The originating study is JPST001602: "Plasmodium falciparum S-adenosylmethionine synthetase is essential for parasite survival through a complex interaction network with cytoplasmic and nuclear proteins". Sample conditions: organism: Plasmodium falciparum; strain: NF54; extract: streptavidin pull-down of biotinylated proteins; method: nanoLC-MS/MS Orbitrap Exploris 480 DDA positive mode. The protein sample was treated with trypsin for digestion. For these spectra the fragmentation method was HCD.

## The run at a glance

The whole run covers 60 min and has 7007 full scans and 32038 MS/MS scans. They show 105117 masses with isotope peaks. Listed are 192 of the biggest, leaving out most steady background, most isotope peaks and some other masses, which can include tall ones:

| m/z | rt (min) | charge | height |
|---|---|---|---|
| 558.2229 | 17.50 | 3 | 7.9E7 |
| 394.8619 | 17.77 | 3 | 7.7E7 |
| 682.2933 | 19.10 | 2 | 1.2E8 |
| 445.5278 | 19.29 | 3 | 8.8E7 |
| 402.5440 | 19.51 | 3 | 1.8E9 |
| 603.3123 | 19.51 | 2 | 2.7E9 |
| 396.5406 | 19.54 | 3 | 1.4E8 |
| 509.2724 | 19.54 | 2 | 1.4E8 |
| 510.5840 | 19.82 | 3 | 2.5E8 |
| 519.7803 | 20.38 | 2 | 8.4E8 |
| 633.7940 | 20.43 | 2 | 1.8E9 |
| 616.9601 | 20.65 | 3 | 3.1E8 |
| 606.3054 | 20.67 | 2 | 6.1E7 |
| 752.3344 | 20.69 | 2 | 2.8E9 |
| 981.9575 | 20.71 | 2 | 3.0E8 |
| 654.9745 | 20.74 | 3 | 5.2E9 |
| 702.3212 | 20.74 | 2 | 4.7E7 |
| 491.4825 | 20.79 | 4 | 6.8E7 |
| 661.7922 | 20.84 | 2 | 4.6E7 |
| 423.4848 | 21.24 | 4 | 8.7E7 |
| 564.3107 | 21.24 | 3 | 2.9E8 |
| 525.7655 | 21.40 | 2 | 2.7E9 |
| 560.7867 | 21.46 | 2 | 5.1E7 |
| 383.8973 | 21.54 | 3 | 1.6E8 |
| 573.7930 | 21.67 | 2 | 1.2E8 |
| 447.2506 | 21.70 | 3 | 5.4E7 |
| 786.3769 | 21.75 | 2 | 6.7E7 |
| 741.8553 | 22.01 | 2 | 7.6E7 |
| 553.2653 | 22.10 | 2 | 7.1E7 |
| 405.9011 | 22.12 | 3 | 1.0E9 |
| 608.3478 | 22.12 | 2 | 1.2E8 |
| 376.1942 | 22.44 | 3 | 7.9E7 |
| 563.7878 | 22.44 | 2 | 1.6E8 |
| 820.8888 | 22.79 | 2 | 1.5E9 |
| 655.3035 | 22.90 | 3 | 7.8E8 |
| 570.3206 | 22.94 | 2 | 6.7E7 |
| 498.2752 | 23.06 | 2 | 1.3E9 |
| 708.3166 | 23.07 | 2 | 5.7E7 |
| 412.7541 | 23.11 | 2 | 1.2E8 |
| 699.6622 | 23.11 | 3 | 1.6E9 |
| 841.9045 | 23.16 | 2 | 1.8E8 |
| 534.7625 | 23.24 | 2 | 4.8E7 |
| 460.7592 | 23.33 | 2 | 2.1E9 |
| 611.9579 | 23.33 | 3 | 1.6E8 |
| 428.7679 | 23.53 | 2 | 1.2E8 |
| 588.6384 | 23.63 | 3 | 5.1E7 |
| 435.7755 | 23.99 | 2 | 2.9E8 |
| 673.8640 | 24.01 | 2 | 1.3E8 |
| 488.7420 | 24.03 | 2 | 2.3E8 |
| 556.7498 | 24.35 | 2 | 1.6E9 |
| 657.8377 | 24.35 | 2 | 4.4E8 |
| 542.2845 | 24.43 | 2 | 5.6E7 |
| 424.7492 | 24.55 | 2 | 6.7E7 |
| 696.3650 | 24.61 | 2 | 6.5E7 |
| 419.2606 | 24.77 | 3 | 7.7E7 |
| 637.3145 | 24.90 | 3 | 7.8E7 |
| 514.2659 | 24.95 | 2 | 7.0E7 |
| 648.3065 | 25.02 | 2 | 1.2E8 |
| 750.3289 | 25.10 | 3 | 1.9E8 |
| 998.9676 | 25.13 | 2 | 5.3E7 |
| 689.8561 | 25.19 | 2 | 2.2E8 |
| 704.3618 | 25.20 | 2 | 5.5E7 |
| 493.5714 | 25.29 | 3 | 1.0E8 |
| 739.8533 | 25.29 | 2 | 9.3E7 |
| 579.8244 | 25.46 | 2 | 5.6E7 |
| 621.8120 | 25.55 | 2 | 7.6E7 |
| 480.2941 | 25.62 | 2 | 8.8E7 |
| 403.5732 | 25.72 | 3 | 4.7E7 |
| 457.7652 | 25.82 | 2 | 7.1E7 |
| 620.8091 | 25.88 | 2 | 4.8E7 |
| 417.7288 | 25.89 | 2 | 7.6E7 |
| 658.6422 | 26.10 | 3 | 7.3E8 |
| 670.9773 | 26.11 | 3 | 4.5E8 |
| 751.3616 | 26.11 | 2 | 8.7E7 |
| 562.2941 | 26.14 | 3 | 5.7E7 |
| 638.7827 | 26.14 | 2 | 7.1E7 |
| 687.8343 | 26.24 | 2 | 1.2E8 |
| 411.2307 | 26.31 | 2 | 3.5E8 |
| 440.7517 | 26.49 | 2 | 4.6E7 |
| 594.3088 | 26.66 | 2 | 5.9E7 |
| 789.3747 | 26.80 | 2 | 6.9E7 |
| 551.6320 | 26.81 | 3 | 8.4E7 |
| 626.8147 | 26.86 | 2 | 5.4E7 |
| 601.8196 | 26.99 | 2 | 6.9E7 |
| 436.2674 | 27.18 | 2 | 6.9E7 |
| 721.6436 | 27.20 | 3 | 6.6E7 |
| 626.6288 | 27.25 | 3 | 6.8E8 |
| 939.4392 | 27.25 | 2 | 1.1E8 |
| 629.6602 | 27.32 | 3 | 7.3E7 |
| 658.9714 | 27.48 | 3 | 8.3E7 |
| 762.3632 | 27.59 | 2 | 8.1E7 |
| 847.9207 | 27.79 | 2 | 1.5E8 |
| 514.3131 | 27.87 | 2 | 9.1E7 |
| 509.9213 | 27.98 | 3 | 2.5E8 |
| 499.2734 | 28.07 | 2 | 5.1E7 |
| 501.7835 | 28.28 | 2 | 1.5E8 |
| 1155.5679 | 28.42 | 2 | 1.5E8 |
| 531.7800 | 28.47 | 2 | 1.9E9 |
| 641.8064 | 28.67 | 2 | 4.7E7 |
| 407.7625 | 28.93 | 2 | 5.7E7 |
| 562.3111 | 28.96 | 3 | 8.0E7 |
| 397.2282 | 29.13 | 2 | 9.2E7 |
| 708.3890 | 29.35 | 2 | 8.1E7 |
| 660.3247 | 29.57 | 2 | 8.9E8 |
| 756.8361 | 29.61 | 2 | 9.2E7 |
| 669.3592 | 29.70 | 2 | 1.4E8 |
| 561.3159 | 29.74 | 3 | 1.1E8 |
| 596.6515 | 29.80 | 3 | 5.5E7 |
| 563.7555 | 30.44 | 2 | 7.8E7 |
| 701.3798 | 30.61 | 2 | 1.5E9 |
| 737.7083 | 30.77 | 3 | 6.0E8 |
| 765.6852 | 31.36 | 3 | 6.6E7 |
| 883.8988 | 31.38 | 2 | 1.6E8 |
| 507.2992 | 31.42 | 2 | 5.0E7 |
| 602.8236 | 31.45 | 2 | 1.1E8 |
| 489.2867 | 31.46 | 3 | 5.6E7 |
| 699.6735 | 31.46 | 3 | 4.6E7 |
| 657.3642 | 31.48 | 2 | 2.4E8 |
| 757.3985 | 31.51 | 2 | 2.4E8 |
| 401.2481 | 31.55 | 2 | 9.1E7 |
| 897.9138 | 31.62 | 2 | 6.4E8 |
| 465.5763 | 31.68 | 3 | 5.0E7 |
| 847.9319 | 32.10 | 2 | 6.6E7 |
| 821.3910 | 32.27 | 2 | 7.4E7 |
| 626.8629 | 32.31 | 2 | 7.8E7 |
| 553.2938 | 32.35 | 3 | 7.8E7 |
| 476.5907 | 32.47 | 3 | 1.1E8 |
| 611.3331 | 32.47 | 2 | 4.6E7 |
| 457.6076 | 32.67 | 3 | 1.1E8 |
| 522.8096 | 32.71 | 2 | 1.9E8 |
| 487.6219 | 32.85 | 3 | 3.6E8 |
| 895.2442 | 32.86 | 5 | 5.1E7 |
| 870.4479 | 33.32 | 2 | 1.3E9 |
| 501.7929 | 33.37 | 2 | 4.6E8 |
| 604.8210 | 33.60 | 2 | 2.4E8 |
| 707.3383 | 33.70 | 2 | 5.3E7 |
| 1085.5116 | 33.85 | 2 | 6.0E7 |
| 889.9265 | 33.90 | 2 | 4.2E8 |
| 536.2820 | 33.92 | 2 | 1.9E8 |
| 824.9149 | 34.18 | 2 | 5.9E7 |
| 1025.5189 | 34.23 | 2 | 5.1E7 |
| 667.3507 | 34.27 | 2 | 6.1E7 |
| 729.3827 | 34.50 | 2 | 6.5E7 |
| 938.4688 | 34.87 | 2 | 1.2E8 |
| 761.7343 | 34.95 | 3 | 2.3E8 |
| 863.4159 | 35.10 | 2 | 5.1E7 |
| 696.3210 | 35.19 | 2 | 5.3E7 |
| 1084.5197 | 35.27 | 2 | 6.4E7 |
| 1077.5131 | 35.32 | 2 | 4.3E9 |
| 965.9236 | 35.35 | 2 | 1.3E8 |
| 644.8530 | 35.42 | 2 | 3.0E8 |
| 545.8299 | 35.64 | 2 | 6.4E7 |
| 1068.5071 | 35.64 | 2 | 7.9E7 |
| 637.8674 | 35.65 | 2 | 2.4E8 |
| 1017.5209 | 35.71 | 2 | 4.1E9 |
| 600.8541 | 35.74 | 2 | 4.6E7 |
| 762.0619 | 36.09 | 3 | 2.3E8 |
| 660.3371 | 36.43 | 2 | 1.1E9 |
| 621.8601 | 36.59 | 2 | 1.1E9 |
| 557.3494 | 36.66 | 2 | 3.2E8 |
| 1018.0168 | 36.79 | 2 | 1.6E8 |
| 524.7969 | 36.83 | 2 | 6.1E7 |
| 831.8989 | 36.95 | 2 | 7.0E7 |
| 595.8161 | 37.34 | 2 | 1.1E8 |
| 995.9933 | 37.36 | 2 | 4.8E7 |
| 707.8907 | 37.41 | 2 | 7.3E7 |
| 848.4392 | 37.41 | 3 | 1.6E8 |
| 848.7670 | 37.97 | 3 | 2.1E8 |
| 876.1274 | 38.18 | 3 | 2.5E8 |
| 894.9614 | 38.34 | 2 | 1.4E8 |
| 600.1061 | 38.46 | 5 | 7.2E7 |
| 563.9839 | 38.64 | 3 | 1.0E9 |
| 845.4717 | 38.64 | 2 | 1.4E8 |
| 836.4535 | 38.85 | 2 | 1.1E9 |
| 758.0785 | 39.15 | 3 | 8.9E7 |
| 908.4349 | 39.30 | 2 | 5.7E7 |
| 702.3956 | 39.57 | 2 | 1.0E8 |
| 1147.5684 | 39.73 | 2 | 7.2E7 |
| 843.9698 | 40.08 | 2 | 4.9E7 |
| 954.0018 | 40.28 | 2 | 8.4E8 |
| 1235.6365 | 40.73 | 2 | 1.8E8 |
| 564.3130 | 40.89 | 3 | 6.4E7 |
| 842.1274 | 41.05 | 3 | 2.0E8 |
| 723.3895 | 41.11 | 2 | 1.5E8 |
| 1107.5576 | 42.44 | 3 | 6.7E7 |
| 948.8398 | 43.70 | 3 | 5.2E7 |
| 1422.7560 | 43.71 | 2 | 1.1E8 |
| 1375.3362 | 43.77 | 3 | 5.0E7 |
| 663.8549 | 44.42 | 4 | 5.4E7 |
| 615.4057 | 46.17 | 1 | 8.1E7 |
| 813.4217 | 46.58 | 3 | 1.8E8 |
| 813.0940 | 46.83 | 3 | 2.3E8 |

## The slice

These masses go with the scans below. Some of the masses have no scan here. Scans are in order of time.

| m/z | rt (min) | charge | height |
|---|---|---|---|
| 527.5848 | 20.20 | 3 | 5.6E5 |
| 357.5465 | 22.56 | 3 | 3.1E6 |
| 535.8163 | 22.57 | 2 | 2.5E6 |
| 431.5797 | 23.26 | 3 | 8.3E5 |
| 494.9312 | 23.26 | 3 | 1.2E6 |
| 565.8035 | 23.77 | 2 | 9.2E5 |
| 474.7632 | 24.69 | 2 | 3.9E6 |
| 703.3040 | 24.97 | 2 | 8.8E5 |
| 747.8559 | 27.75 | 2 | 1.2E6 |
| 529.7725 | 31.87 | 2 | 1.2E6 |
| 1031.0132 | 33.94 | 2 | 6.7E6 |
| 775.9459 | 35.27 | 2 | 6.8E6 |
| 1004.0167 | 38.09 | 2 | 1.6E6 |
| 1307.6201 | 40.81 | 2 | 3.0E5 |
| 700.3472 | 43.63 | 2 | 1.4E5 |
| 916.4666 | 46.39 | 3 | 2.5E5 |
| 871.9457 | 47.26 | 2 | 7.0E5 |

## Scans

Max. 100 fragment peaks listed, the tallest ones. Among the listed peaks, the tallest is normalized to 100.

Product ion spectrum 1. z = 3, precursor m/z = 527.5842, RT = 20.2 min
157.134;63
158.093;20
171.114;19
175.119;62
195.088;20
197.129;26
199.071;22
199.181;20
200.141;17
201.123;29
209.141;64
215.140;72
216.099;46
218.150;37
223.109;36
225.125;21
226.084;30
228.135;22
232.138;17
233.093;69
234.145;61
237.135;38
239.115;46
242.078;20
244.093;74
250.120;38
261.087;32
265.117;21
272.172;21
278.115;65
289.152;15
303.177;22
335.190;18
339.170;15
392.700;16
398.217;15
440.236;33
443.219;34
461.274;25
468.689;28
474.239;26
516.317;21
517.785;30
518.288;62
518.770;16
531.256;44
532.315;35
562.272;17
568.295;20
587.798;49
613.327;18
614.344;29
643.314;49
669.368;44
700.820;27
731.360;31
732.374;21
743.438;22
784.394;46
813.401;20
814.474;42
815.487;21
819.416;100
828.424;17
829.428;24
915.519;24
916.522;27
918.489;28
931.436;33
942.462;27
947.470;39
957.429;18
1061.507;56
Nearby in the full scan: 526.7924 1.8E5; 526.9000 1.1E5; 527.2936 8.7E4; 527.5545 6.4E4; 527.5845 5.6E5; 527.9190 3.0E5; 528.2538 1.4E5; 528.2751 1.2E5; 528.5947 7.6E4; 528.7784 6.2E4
Ion assignments:
234.145,y2
461.274,y4
532.315,y5
669.368,y6
335.190,y6^2+
784.394,y7
392.700,y7^2+
947.470,y8
474.239,y8^2+
1061.507,y9
531.256,y9^2+
587.798,y10^2+
278.115,b2
643.314,y11-H2O^2+
700.820,y12-NH3^2+
261.087,b2-NH3
250.120,a2
Proposed sequence: YNELNYDHANLSK, probability 99%

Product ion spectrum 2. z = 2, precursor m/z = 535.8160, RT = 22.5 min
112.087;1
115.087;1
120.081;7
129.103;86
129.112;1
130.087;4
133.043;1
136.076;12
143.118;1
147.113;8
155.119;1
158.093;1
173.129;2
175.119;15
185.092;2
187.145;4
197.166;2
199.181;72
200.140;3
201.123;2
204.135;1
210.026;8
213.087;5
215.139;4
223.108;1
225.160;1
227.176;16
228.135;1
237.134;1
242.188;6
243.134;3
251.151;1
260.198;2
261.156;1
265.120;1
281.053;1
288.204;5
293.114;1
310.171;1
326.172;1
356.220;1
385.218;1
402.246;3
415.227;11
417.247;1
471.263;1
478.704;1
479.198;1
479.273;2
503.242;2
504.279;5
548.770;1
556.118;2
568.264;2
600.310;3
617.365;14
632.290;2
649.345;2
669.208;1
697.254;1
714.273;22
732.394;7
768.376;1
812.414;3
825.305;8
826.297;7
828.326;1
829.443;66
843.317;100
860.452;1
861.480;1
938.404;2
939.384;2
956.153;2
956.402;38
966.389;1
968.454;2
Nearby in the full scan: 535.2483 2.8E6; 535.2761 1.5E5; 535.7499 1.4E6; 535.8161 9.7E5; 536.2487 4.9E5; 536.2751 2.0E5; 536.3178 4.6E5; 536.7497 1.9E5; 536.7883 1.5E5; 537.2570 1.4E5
Ion assignments:
175.119,y1
417.247,y3
504.279,y4
617.365,y5
732.394,y6
829.443,y7
415.227,y7^2+
479.273,y8^2+
242.188,b2
158.093,y1-NH3
812.414,y7-NH3
225.160,b2-NH3
326.172,int(PDI)
112.087,immonium R-NH3
129.112,immonium R
Proposed sequence: LKPDISLER, probability 99%

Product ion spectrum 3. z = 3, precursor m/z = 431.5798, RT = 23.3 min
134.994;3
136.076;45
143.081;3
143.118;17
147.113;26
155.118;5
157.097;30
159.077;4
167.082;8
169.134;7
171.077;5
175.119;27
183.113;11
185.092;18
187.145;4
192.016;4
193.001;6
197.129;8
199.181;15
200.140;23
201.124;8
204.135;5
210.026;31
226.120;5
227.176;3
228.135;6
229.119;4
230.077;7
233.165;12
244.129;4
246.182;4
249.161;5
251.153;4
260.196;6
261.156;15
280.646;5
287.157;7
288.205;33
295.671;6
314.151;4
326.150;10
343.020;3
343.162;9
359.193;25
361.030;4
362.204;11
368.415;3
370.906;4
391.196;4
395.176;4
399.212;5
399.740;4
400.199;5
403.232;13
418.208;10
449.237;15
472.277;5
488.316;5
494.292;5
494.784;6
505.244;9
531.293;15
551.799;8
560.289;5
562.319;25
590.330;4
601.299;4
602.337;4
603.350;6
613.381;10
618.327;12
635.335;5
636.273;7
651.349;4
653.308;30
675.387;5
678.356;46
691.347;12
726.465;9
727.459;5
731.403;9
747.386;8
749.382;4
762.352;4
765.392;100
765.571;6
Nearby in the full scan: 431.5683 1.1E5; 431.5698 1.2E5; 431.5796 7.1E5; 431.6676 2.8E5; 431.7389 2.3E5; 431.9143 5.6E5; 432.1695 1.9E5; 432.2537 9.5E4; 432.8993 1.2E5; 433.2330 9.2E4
Ion assignments:
147.113,y1
261.156,y2
362.204,y3
449.237,y4
562.319,y5
391.196,b3
505.244,b4
618.327,b5
731.403,b6
244.129,y2-NH3
601.299,b5-NH3
590.330,a5
Proposed sequence: FKDNIIISTNK, probability 90%

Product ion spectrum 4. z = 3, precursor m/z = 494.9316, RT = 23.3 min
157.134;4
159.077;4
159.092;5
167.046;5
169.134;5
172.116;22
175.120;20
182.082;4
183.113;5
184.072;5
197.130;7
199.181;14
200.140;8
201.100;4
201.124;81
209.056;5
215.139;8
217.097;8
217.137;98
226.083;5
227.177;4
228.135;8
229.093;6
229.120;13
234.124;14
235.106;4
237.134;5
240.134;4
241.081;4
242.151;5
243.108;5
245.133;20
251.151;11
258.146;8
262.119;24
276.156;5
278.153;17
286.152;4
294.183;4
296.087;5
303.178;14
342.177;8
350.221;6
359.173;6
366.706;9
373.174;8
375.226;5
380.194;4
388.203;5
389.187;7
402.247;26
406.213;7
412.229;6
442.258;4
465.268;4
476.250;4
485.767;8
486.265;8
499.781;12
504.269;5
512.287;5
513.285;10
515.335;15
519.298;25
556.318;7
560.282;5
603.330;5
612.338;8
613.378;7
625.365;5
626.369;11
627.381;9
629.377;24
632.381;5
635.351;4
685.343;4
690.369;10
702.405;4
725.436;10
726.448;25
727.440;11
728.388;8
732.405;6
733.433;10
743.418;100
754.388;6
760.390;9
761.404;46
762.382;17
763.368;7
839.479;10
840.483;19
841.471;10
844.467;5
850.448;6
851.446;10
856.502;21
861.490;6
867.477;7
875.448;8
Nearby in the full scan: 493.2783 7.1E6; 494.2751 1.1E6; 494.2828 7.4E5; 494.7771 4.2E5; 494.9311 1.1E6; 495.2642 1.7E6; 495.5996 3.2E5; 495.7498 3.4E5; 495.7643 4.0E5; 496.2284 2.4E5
Ion assignments:
278.153,y2
406.213,y3
519.298,y4
632.381,y5
733.433,y6
861.490,y7
499.781,y8^2+
556.318,y9^2+
243.108,b2
388.203,y3-H2O
389.187,y3-NH3
844.467,y7-NH3
612.338,y10-NH3^2+
226.083,b2-NH3
Proposed sequence: NQELHQTIIQMK, probability 90%

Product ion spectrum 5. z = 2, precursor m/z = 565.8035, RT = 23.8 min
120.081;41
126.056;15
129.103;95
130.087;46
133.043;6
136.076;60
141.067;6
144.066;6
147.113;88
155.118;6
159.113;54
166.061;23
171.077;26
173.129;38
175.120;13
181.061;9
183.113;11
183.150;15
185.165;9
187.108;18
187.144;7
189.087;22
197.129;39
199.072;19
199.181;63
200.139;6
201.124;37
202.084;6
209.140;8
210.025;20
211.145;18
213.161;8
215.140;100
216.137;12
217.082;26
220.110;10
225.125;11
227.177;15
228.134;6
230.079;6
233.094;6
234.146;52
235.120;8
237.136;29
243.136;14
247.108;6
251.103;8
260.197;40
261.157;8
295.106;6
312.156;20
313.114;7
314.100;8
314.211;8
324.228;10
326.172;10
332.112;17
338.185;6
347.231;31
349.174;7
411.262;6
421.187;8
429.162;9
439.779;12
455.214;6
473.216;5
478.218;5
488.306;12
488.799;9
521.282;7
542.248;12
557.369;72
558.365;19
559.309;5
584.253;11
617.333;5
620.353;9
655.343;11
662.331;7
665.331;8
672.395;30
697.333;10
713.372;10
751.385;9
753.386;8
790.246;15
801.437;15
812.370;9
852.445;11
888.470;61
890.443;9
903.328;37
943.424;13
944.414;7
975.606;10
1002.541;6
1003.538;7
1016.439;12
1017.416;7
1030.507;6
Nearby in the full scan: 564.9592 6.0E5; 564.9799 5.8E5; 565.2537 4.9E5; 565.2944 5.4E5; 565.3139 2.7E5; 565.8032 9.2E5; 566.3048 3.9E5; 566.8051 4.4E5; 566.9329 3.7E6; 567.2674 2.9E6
Ion assignments:
147.113,y1
234.146,y2
347.231,y3
557.369,y5
672.395,y6
801.437,y7
888.470,y8
243.136,b2
129.103,y1-H2O
130.087,y1-NH3
216.137,y2-H2O
225.125,b2-H2O
312.156,b3-H2O
215.140,a2
314.100,int(SED-H2O)
314.211,int(IIS)
324.228,int(PII)
326.172,int(DPI)
332.112,int(SED)
411.262,int(PIIS)
429.162,int(SEDP)
455.214,int(EDPI)
Proposed sequence: ELSEDPIISK, probability 99%

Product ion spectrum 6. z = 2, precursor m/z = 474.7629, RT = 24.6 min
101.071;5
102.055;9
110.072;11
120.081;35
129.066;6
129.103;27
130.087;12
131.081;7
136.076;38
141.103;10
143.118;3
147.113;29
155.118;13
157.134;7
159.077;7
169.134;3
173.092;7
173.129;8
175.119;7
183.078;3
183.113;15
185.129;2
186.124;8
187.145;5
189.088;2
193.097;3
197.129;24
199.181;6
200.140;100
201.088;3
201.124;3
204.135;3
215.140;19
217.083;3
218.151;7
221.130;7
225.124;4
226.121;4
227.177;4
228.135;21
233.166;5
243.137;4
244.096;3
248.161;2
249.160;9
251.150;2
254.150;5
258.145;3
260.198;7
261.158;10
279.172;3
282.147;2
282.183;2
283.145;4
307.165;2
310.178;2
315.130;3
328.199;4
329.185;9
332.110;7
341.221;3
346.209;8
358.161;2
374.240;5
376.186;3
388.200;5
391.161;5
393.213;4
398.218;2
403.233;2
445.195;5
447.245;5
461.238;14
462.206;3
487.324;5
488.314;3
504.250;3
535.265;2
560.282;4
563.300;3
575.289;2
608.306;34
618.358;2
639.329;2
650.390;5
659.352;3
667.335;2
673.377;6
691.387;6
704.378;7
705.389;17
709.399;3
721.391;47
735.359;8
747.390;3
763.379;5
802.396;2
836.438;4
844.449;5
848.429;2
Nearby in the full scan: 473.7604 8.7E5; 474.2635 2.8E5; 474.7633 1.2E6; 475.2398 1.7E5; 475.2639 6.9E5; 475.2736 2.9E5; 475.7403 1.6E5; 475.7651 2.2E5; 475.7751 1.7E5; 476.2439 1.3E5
Ion assignments:
147.113,y1
218.151,y2
346.209,y3
461.238,y4
608.306,y5
721.391,y6
228.135,b2
341.221,b3
129.103,y1-H2O
130.087,y1-NH3
201.124,y2-NH3
328.199,y3-H2O
329.185,y3-NH3
200.140,a2
315.130,int(DQA)
376.186,int(IFD)
391.161,int(FDQ)
504.250,int(IFDQ)
101.071,immonium Q
120.081,immonium F
Proposed sequence: NIIFDQAK, probability 99%

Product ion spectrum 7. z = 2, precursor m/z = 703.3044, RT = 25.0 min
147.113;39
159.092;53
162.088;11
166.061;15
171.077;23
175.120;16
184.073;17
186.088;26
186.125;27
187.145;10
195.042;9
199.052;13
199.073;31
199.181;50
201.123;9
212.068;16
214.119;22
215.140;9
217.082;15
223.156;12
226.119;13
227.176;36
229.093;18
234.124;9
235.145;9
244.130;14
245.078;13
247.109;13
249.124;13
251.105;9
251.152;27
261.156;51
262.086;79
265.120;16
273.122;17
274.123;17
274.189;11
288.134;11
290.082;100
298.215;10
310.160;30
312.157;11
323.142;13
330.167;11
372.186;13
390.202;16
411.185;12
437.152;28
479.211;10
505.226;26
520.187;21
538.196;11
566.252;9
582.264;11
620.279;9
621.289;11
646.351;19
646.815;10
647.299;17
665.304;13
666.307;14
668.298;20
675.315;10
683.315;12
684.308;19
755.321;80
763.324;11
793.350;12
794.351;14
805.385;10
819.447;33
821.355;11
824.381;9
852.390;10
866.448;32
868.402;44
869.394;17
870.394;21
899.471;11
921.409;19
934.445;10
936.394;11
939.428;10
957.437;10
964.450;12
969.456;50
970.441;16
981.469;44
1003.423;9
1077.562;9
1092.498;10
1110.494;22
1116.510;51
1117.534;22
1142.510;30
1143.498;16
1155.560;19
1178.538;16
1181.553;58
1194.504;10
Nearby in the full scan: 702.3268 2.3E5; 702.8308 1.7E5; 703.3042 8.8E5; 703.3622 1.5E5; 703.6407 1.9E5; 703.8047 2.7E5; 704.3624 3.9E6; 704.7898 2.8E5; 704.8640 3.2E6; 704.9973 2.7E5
Ion assignments:
147.113,y1
261.156,y2
390.202,y3
505.226,y4
668.298,y5
755.321,y6
868.402,y7
969.456,y8
1116.510,y9
290.082,b2
437.152,b3
538.196,b4
244.130,y2-NH3
372.186,y3-H2O
520.187,b4-H2O
262.086,a2
Proposed sequence: C[Carbamidomethyl]EFTISYDENK, probability 99%

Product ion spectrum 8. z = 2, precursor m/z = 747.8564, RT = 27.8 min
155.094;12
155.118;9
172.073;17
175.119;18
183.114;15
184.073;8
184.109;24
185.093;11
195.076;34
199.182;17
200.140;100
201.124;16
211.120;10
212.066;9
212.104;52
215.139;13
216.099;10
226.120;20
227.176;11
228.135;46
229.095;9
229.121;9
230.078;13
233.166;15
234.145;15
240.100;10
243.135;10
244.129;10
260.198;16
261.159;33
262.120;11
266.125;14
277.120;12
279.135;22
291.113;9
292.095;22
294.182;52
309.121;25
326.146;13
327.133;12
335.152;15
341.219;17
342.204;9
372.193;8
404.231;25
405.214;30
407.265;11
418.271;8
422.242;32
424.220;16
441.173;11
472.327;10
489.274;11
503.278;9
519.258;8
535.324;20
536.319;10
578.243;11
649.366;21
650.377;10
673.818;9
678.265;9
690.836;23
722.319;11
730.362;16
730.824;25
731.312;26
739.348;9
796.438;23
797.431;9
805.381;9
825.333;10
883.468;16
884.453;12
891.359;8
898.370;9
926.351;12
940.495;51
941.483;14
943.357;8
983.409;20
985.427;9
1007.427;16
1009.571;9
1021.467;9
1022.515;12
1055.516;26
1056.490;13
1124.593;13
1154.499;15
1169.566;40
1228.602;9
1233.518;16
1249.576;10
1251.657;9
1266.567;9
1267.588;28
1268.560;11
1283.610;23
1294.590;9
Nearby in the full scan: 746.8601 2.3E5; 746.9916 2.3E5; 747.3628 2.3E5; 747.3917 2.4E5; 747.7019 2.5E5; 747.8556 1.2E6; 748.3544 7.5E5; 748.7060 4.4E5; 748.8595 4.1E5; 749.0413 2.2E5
Ion assignments:
294.182,y2
422.242,y3
535.324,y4
649.366,y5
796.438,y6
883.468,y7
940.495,y8
1055.516,y9
1169.566,y10
1283.610,y11
690.836,y12^2+
212.104,b2
326.146,b3
404.231,y3-H2O
405.214,y3-NH3
519.258,y9-H2O^2+
1266.567,y11-NH3
195.076,b2-NH3
309.121,b3-NH3
943.357,b9-NH3
184.109,a2
739.348,precursor-NH3^2+
441.173,int(PNND)
Proposed sequence: NPNNDGSFNIQFK, probability 99%

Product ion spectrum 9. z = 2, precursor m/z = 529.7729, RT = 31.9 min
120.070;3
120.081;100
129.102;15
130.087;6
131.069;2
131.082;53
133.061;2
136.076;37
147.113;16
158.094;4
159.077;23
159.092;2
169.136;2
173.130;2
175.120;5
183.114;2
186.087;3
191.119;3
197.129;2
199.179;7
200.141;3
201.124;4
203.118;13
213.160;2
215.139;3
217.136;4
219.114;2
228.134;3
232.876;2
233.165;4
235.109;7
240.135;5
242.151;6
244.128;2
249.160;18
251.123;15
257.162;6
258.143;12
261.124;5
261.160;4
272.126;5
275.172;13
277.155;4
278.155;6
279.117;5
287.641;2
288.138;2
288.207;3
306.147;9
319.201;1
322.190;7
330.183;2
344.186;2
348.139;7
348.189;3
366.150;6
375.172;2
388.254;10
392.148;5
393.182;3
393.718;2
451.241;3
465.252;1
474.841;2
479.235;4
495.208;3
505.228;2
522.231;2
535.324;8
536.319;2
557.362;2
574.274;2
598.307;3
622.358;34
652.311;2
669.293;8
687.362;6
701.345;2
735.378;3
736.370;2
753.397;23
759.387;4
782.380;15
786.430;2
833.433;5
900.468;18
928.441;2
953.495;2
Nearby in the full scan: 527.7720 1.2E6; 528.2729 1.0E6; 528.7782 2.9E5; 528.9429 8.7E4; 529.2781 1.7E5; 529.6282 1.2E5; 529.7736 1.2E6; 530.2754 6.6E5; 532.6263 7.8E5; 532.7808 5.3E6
Ion assignments:
147.113,y1
275.172,y2
388.254,y3
535.324,y4
622.358,y5
753.397,y6
900.468,y7
159.077,b2
306.147,b3
129.102,y1-H2O
130.087,y1-NH3
257.162,y2-H2O
258.143,y2-NH3
736.370,y6-NH3
953.495,y8-H2O
288.138,b3-H2O
131.082,a2
191.119,int(AF-CO)
219.114,int(AF)
233.165,int(FI-CO)
235.109,int(SF)
242.151,int(IQ)
251.123,int(FM-CO)
261.160,int(FI)
279.117,int(FM)
348.139,int(FMS-H2O)
366.150,int(FMS)
479.235,int(MSFI)
120.081,immonium F
Proposed sequence: SAFMSFIQK, probability 99%

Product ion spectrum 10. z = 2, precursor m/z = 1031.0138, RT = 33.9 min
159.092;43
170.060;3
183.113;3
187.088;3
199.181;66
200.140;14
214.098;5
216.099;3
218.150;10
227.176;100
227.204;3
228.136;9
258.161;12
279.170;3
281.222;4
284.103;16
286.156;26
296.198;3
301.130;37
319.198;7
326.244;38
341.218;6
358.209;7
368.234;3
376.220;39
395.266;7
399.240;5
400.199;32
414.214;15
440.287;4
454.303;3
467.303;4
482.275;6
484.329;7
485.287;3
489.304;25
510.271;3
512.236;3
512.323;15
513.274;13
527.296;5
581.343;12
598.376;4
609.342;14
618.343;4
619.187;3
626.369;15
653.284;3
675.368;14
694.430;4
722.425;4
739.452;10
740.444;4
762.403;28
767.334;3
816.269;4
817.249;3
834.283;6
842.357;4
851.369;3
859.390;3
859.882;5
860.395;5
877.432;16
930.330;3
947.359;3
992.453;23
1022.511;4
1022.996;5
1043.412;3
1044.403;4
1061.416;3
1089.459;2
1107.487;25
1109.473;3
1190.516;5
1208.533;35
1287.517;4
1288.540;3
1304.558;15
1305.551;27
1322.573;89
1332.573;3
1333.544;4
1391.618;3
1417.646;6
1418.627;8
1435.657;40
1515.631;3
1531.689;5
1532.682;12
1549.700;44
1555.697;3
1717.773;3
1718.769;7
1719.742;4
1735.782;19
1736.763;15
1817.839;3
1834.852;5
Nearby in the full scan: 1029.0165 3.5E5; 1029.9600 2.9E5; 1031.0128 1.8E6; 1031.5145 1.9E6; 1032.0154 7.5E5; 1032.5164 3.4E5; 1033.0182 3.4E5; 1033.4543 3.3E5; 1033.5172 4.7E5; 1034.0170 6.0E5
Ion assignments:
218.150,y2
319.198,y3
376.220,y4
489.304,y5
618.343,y6
675.368,y7
762.403,y8
877.432,y9
992.453,y10
1107.487,y11
1208.533,y12
1322.573,y13
1435.657,y14
1549.700,y15
1735.782,y16
1834.852,y17
227.176,b2
326.244,b3
512.323,b4
626.369,b5
739.452,b6
200.140,y2-H2O
358.209,y4-H2O
860.395,y9-NH3
1190.516,y12-H2O
1304.558,y13-H2O
1305.551,y13-NH3
1417.646,y14-H2O
1418.627,y14-NH3
1531.689,y15-H2O
1532.682,y15-NH3
1717.773,y16-H2O
1718.769,y16-NH3
859.390,y16-H2O^2+
859.882,y16-NH3^2+
609.342,b5-NH3
722.425,b6-NH3
1555.697,b14-NH3
199.181,a2
484.329,a4
598.376,a5
216.099,int(NT)
228.136,int(NI)
258.161,int(VW-CO)
286.156,int(VW)
301.130,int(WN)
399.240,int(IVW)
400.199,int(VWN)
414.214,int(WNI)
159.092,immonium W
Proposed sequence: LIVWNINTDDDSGEIGTAK, probability 99%

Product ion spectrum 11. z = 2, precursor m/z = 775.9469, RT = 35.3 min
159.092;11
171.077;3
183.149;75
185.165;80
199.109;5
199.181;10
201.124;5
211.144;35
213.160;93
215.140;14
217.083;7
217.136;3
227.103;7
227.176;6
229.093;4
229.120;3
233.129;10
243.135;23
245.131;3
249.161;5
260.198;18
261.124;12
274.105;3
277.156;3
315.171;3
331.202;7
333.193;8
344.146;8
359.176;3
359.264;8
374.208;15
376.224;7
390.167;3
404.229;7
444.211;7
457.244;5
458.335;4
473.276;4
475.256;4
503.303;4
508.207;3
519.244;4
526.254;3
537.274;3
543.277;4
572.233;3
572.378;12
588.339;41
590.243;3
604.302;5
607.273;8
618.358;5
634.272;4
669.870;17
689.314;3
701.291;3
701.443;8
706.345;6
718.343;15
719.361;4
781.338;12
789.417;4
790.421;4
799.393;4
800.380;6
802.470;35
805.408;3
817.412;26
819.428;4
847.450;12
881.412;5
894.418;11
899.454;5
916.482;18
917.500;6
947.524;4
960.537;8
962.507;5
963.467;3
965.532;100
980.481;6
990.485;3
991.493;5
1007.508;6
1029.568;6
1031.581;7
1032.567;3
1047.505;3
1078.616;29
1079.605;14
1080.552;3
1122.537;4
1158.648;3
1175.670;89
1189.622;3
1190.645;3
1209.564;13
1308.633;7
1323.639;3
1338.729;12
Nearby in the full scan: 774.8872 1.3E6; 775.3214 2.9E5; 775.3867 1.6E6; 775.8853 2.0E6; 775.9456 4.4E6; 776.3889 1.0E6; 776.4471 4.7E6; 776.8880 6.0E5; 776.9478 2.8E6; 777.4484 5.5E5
Ion assignments:
260.198,y2
359.264,y3
458.335,y4
572.378,y5
802.470,y7
965.532,y8
1078.616,y9
1175.670,y10
588.339,y10^2+
1338.729,y11
669.870,y11^2+
213.160,b2
376.224,b3
473.276,b4
947.524,y8-H2O
1158.648,y10-NH3
185.165,a2
183.149,int(PI-CO)
211.144,int(PI)
233.129,int(YP-CO)
249.161,int(LY-CO)
261.124,int(YP)
277.156,int(LY)
374.208,int(LYP)
444.211,int(TENV)
475.256,int(PIYT)
508.207,int(YTEN)
537.274,int(YPIY)
604.302,int(PIYTE)
718.343,int(PIYTEN)
Proposed sequence: VLYPIYTENVVLK, probability 99%

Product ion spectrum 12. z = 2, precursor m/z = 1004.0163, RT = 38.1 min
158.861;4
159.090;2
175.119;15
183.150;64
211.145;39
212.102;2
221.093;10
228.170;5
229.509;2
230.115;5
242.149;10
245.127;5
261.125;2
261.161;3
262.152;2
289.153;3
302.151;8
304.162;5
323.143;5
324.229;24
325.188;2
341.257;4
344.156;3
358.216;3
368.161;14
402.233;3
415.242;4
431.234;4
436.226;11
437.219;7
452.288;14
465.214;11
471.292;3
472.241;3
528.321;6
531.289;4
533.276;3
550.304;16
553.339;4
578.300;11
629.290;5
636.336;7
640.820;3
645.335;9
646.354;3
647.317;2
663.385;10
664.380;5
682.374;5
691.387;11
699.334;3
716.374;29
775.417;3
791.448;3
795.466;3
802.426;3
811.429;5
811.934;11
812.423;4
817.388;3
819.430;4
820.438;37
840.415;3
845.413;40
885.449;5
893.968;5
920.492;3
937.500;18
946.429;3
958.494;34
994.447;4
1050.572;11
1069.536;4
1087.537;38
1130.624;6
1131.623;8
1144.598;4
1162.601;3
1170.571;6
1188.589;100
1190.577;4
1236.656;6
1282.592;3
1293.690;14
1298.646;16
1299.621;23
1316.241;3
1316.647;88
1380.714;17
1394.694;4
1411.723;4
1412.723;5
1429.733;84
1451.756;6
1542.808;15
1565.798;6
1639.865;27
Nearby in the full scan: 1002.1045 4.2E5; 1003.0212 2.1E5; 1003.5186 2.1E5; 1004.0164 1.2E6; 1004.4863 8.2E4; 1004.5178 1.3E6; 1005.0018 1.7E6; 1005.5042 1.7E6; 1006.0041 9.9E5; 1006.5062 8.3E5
Ion assignments:
175.119,y1
304.162,y2
531.289,y4
645.335,y5
716.374,y6
845.413,y7
958.494,y8
1087.537,y9
1188.589,y10
1316.647,y11
1429.733,y12
1542.808,y13
1639.865,y14
820.438,y14^2+
893.968,y15^2+
221.093,b2
368.161,b3
465.214,b4
578.300,b5
691.387,b6
819.430,b7
920.492,b8
1162.601,b10
699.334,y6-NH3
1069.536,y9-H2O
1170.571,y10-H2O
1298.646,y11-H2O
1299.621,y11-NH3
1411.723,y12-H2O
1412.723,y12-NH3
811.429,y14-H2O^2+
811.934,y14-NH3^2+
885.449,y15-NH3^2+
802.426,b7-NH3
1144.598,b10-H2O
437.219,a4
550.304,a5
663.385,a6
791.448,a7
183.150,int(PI-CO)
211.145,int(PI)
212.102,int(QT-H2O)
230.115,int(QT)
242.149,int(LQ)
245.127,int(FP)
302.151,int(GFP)
324.229,int(PIL)
358.216,int(FPI)
452.288,int(PILQ)
472.241,int(LQTE)
553.339,int(PILQT)
682.374,int(PILQTE)
Proposed sequence: YGFPILQTEIEANNIER, probability 99%
Probable second peptide in the scan: DVTQNASGWISTISSTVSR (2+), giving y2 262.152, b6 629.290, y6 636.336, y9 937.500, y11 1236.656, y12 1293.690, y13 1380.714, y14 1451.756, y15 1565.798

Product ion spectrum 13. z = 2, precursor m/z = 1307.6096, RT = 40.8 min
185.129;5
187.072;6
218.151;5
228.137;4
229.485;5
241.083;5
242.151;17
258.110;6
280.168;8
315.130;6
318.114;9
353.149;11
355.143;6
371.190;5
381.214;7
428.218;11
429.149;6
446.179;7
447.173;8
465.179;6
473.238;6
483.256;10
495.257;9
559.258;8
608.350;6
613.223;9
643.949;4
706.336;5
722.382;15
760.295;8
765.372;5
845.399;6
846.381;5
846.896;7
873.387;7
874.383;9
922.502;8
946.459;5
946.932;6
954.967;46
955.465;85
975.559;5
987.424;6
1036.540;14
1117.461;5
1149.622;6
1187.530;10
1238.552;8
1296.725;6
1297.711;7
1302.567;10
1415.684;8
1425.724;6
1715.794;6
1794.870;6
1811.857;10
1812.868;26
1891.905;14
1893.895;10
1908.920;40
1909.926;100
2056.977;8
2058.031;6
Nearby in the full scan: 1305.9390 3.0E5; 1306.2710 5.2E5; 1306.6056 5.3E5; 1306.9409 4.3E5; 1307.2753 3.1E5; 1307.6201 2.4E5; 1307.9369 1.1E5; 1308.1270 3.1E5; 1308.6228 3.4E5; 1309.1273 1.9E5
Ion assignments:
218.151,y2
381.214,y3
495.257,y4
608.350,y5
722.382,y6
922.502,y8
1036.540,y9
1149.622,y10
1425.724,y12
1811.857,y15
1908.920,y16
954.967,y16^2+
242.151,b2
371.190,b3
428.218,b4
559.258,b5
706.336,b6
1794.870,y15-NH3
1891.905,y16-NH3
946.459,y16-NH3^2+
315.130,int(QEG)
318.114,int(EGM)
355.143,int(PPC[Carbamidomethyl])
465.179,int(EGMF)
760.295,int(PPC[Carbamidomethyl]EEF)
955.465,y16^2+ iso1
Proposed sequence: IQEGMFPPC[Carbamidomethyl]EEFINSINLNYAK, probability 90%

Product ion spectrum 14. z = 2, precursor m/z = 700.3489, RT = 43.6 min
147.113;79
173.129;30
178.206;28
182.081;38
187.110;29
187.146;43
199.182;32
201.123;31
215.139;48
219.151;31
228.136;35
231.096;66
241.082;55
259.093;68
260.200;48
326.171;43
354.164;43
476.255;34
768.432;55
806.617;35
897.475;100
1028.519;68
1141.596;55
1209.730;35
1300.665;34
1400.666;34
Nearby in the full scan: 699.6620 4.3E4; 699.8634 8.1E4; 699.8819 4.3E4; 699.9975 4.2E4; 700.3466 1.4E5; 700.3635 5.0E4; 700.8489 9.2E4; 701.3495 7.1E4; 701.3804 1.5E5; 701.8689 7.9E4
Ion assignments:
147.113,y1
260.200,y2
768.432,y6
897.475,y7
1028.519,y8
1141.596,y9
259.093,b2
241.082,b2-H2O
354.164,b3-H2O
231.096,a2
Proposed sequence: EEIMEFVDFLK, probability 99%

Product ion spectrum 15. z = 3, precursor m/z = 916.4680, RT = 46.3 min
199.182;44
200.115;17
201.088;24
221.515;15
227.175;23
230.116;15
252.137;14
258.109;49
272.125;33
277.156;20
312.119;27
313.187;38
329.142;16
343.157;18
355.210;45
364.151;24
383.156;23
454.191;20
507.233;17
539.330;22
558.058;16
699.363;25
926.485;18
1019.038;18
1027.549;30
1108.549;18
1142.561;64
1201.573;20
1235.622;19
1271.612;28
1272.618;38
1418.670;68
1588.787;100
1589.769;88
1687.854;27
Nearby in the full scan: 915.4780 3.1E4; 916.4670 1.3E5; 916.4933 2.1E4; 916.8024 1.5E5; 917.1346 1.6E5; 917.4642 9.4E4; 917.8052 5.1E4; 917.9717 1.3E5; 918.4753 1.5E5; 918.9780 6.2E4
Ion assignments:
355.210,y3
539.330,y5
699.363,y6
926.485,y8
1027.549,y9
1142.561,y10
1271.612,y11
1418.670,y12
1588.787,y14
1687.854,y15
313.187,b3
201.088,int(EA)
230.116,int(QE-CO)
258.109,int(QE)
272.125,int(EAA)
277.156,int(YL)
364.151,int(EAY)
1272.618,y11 iso1
Proposed sequence: ALQEAAEAYLVGLFEDTNLC[Carbamidomethyl]AIHAK, probability 90%

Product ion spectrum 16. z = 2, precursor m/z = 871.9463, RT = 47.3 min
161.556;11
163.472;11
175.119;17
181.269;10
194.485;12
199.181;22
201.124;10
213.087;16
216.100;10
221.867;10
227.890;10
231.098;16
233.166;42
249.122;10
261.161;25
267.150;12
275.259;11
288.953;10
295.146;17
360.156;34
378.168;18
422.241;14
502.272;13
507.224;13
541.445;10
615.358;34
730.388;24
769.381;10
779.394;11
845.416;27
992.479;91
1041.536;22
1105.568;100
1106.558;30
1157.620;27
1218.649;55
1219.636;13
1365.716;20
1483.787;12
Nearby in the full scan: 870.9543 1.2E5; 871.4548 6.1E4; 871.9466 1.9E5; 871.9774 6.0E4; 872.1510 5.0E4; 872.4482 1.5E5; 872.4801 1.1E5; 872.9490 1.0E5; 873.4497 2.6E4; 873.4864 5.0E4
Ion assignments:
175.119,y1
502.272,y4
615.358,y5
730.388,y6
845.416,y7
992.479,y8
1105.568,y9
1218.649,y10
1365.716,y11
231.098,b2
378.168,b3
213.087,b2-H2O
360.156,b3-H2O
507.224,b4-H2O
233.166,int(FL-CO)
249.122,int(TF)
261.161,int(FL)
267.150,int(FF-CO)
295.146,int(FF)
Proposed sequence: ETFFLLFDDIVNNR, probability 99%

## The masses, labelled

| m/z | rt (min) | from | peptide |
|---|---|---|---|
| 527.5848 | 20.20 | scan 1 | YNELNYDHANLSK |
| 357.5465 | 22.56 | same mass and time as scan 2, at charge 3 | LKPDISLER |
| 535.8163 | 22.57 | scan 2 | LKPDISLER |
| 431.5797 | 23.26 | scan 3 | FKDNIIISTNK |
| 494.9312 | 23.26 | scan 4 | NQELHQTIIQMK |
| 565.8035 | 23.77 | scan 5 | ELSEDPIISK |
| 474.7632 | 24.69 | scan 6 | NIIFDQAK |
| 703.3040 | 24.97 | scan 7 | C[Carbamidomethyl]EFTISYDENK |
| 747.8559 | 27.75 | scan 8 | NPNNDGSFNIQFK |
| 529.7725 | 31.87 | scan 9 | SAFMSFIQK |
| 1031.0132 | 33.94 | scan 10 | LIVWNINTDDDSGEIGTAK |
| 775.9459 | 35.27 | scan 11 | VLYPIYTENVVLK |
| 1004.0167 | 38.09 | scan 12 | YGFPILQTEIEANNIER |
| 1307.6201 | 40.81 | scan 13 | IQEGMFPPC[Carbamidomethyl]EEFINSINLNYAK |
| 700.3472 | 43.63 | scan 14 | EEIMEFVDFLK |
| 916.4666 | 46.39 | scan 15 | ALQEAAEAYLVGLFEDTNLC[Carbamidomethyl]AIHAK |
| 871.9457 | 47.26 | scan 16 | ETFFLLFDDIVNNR |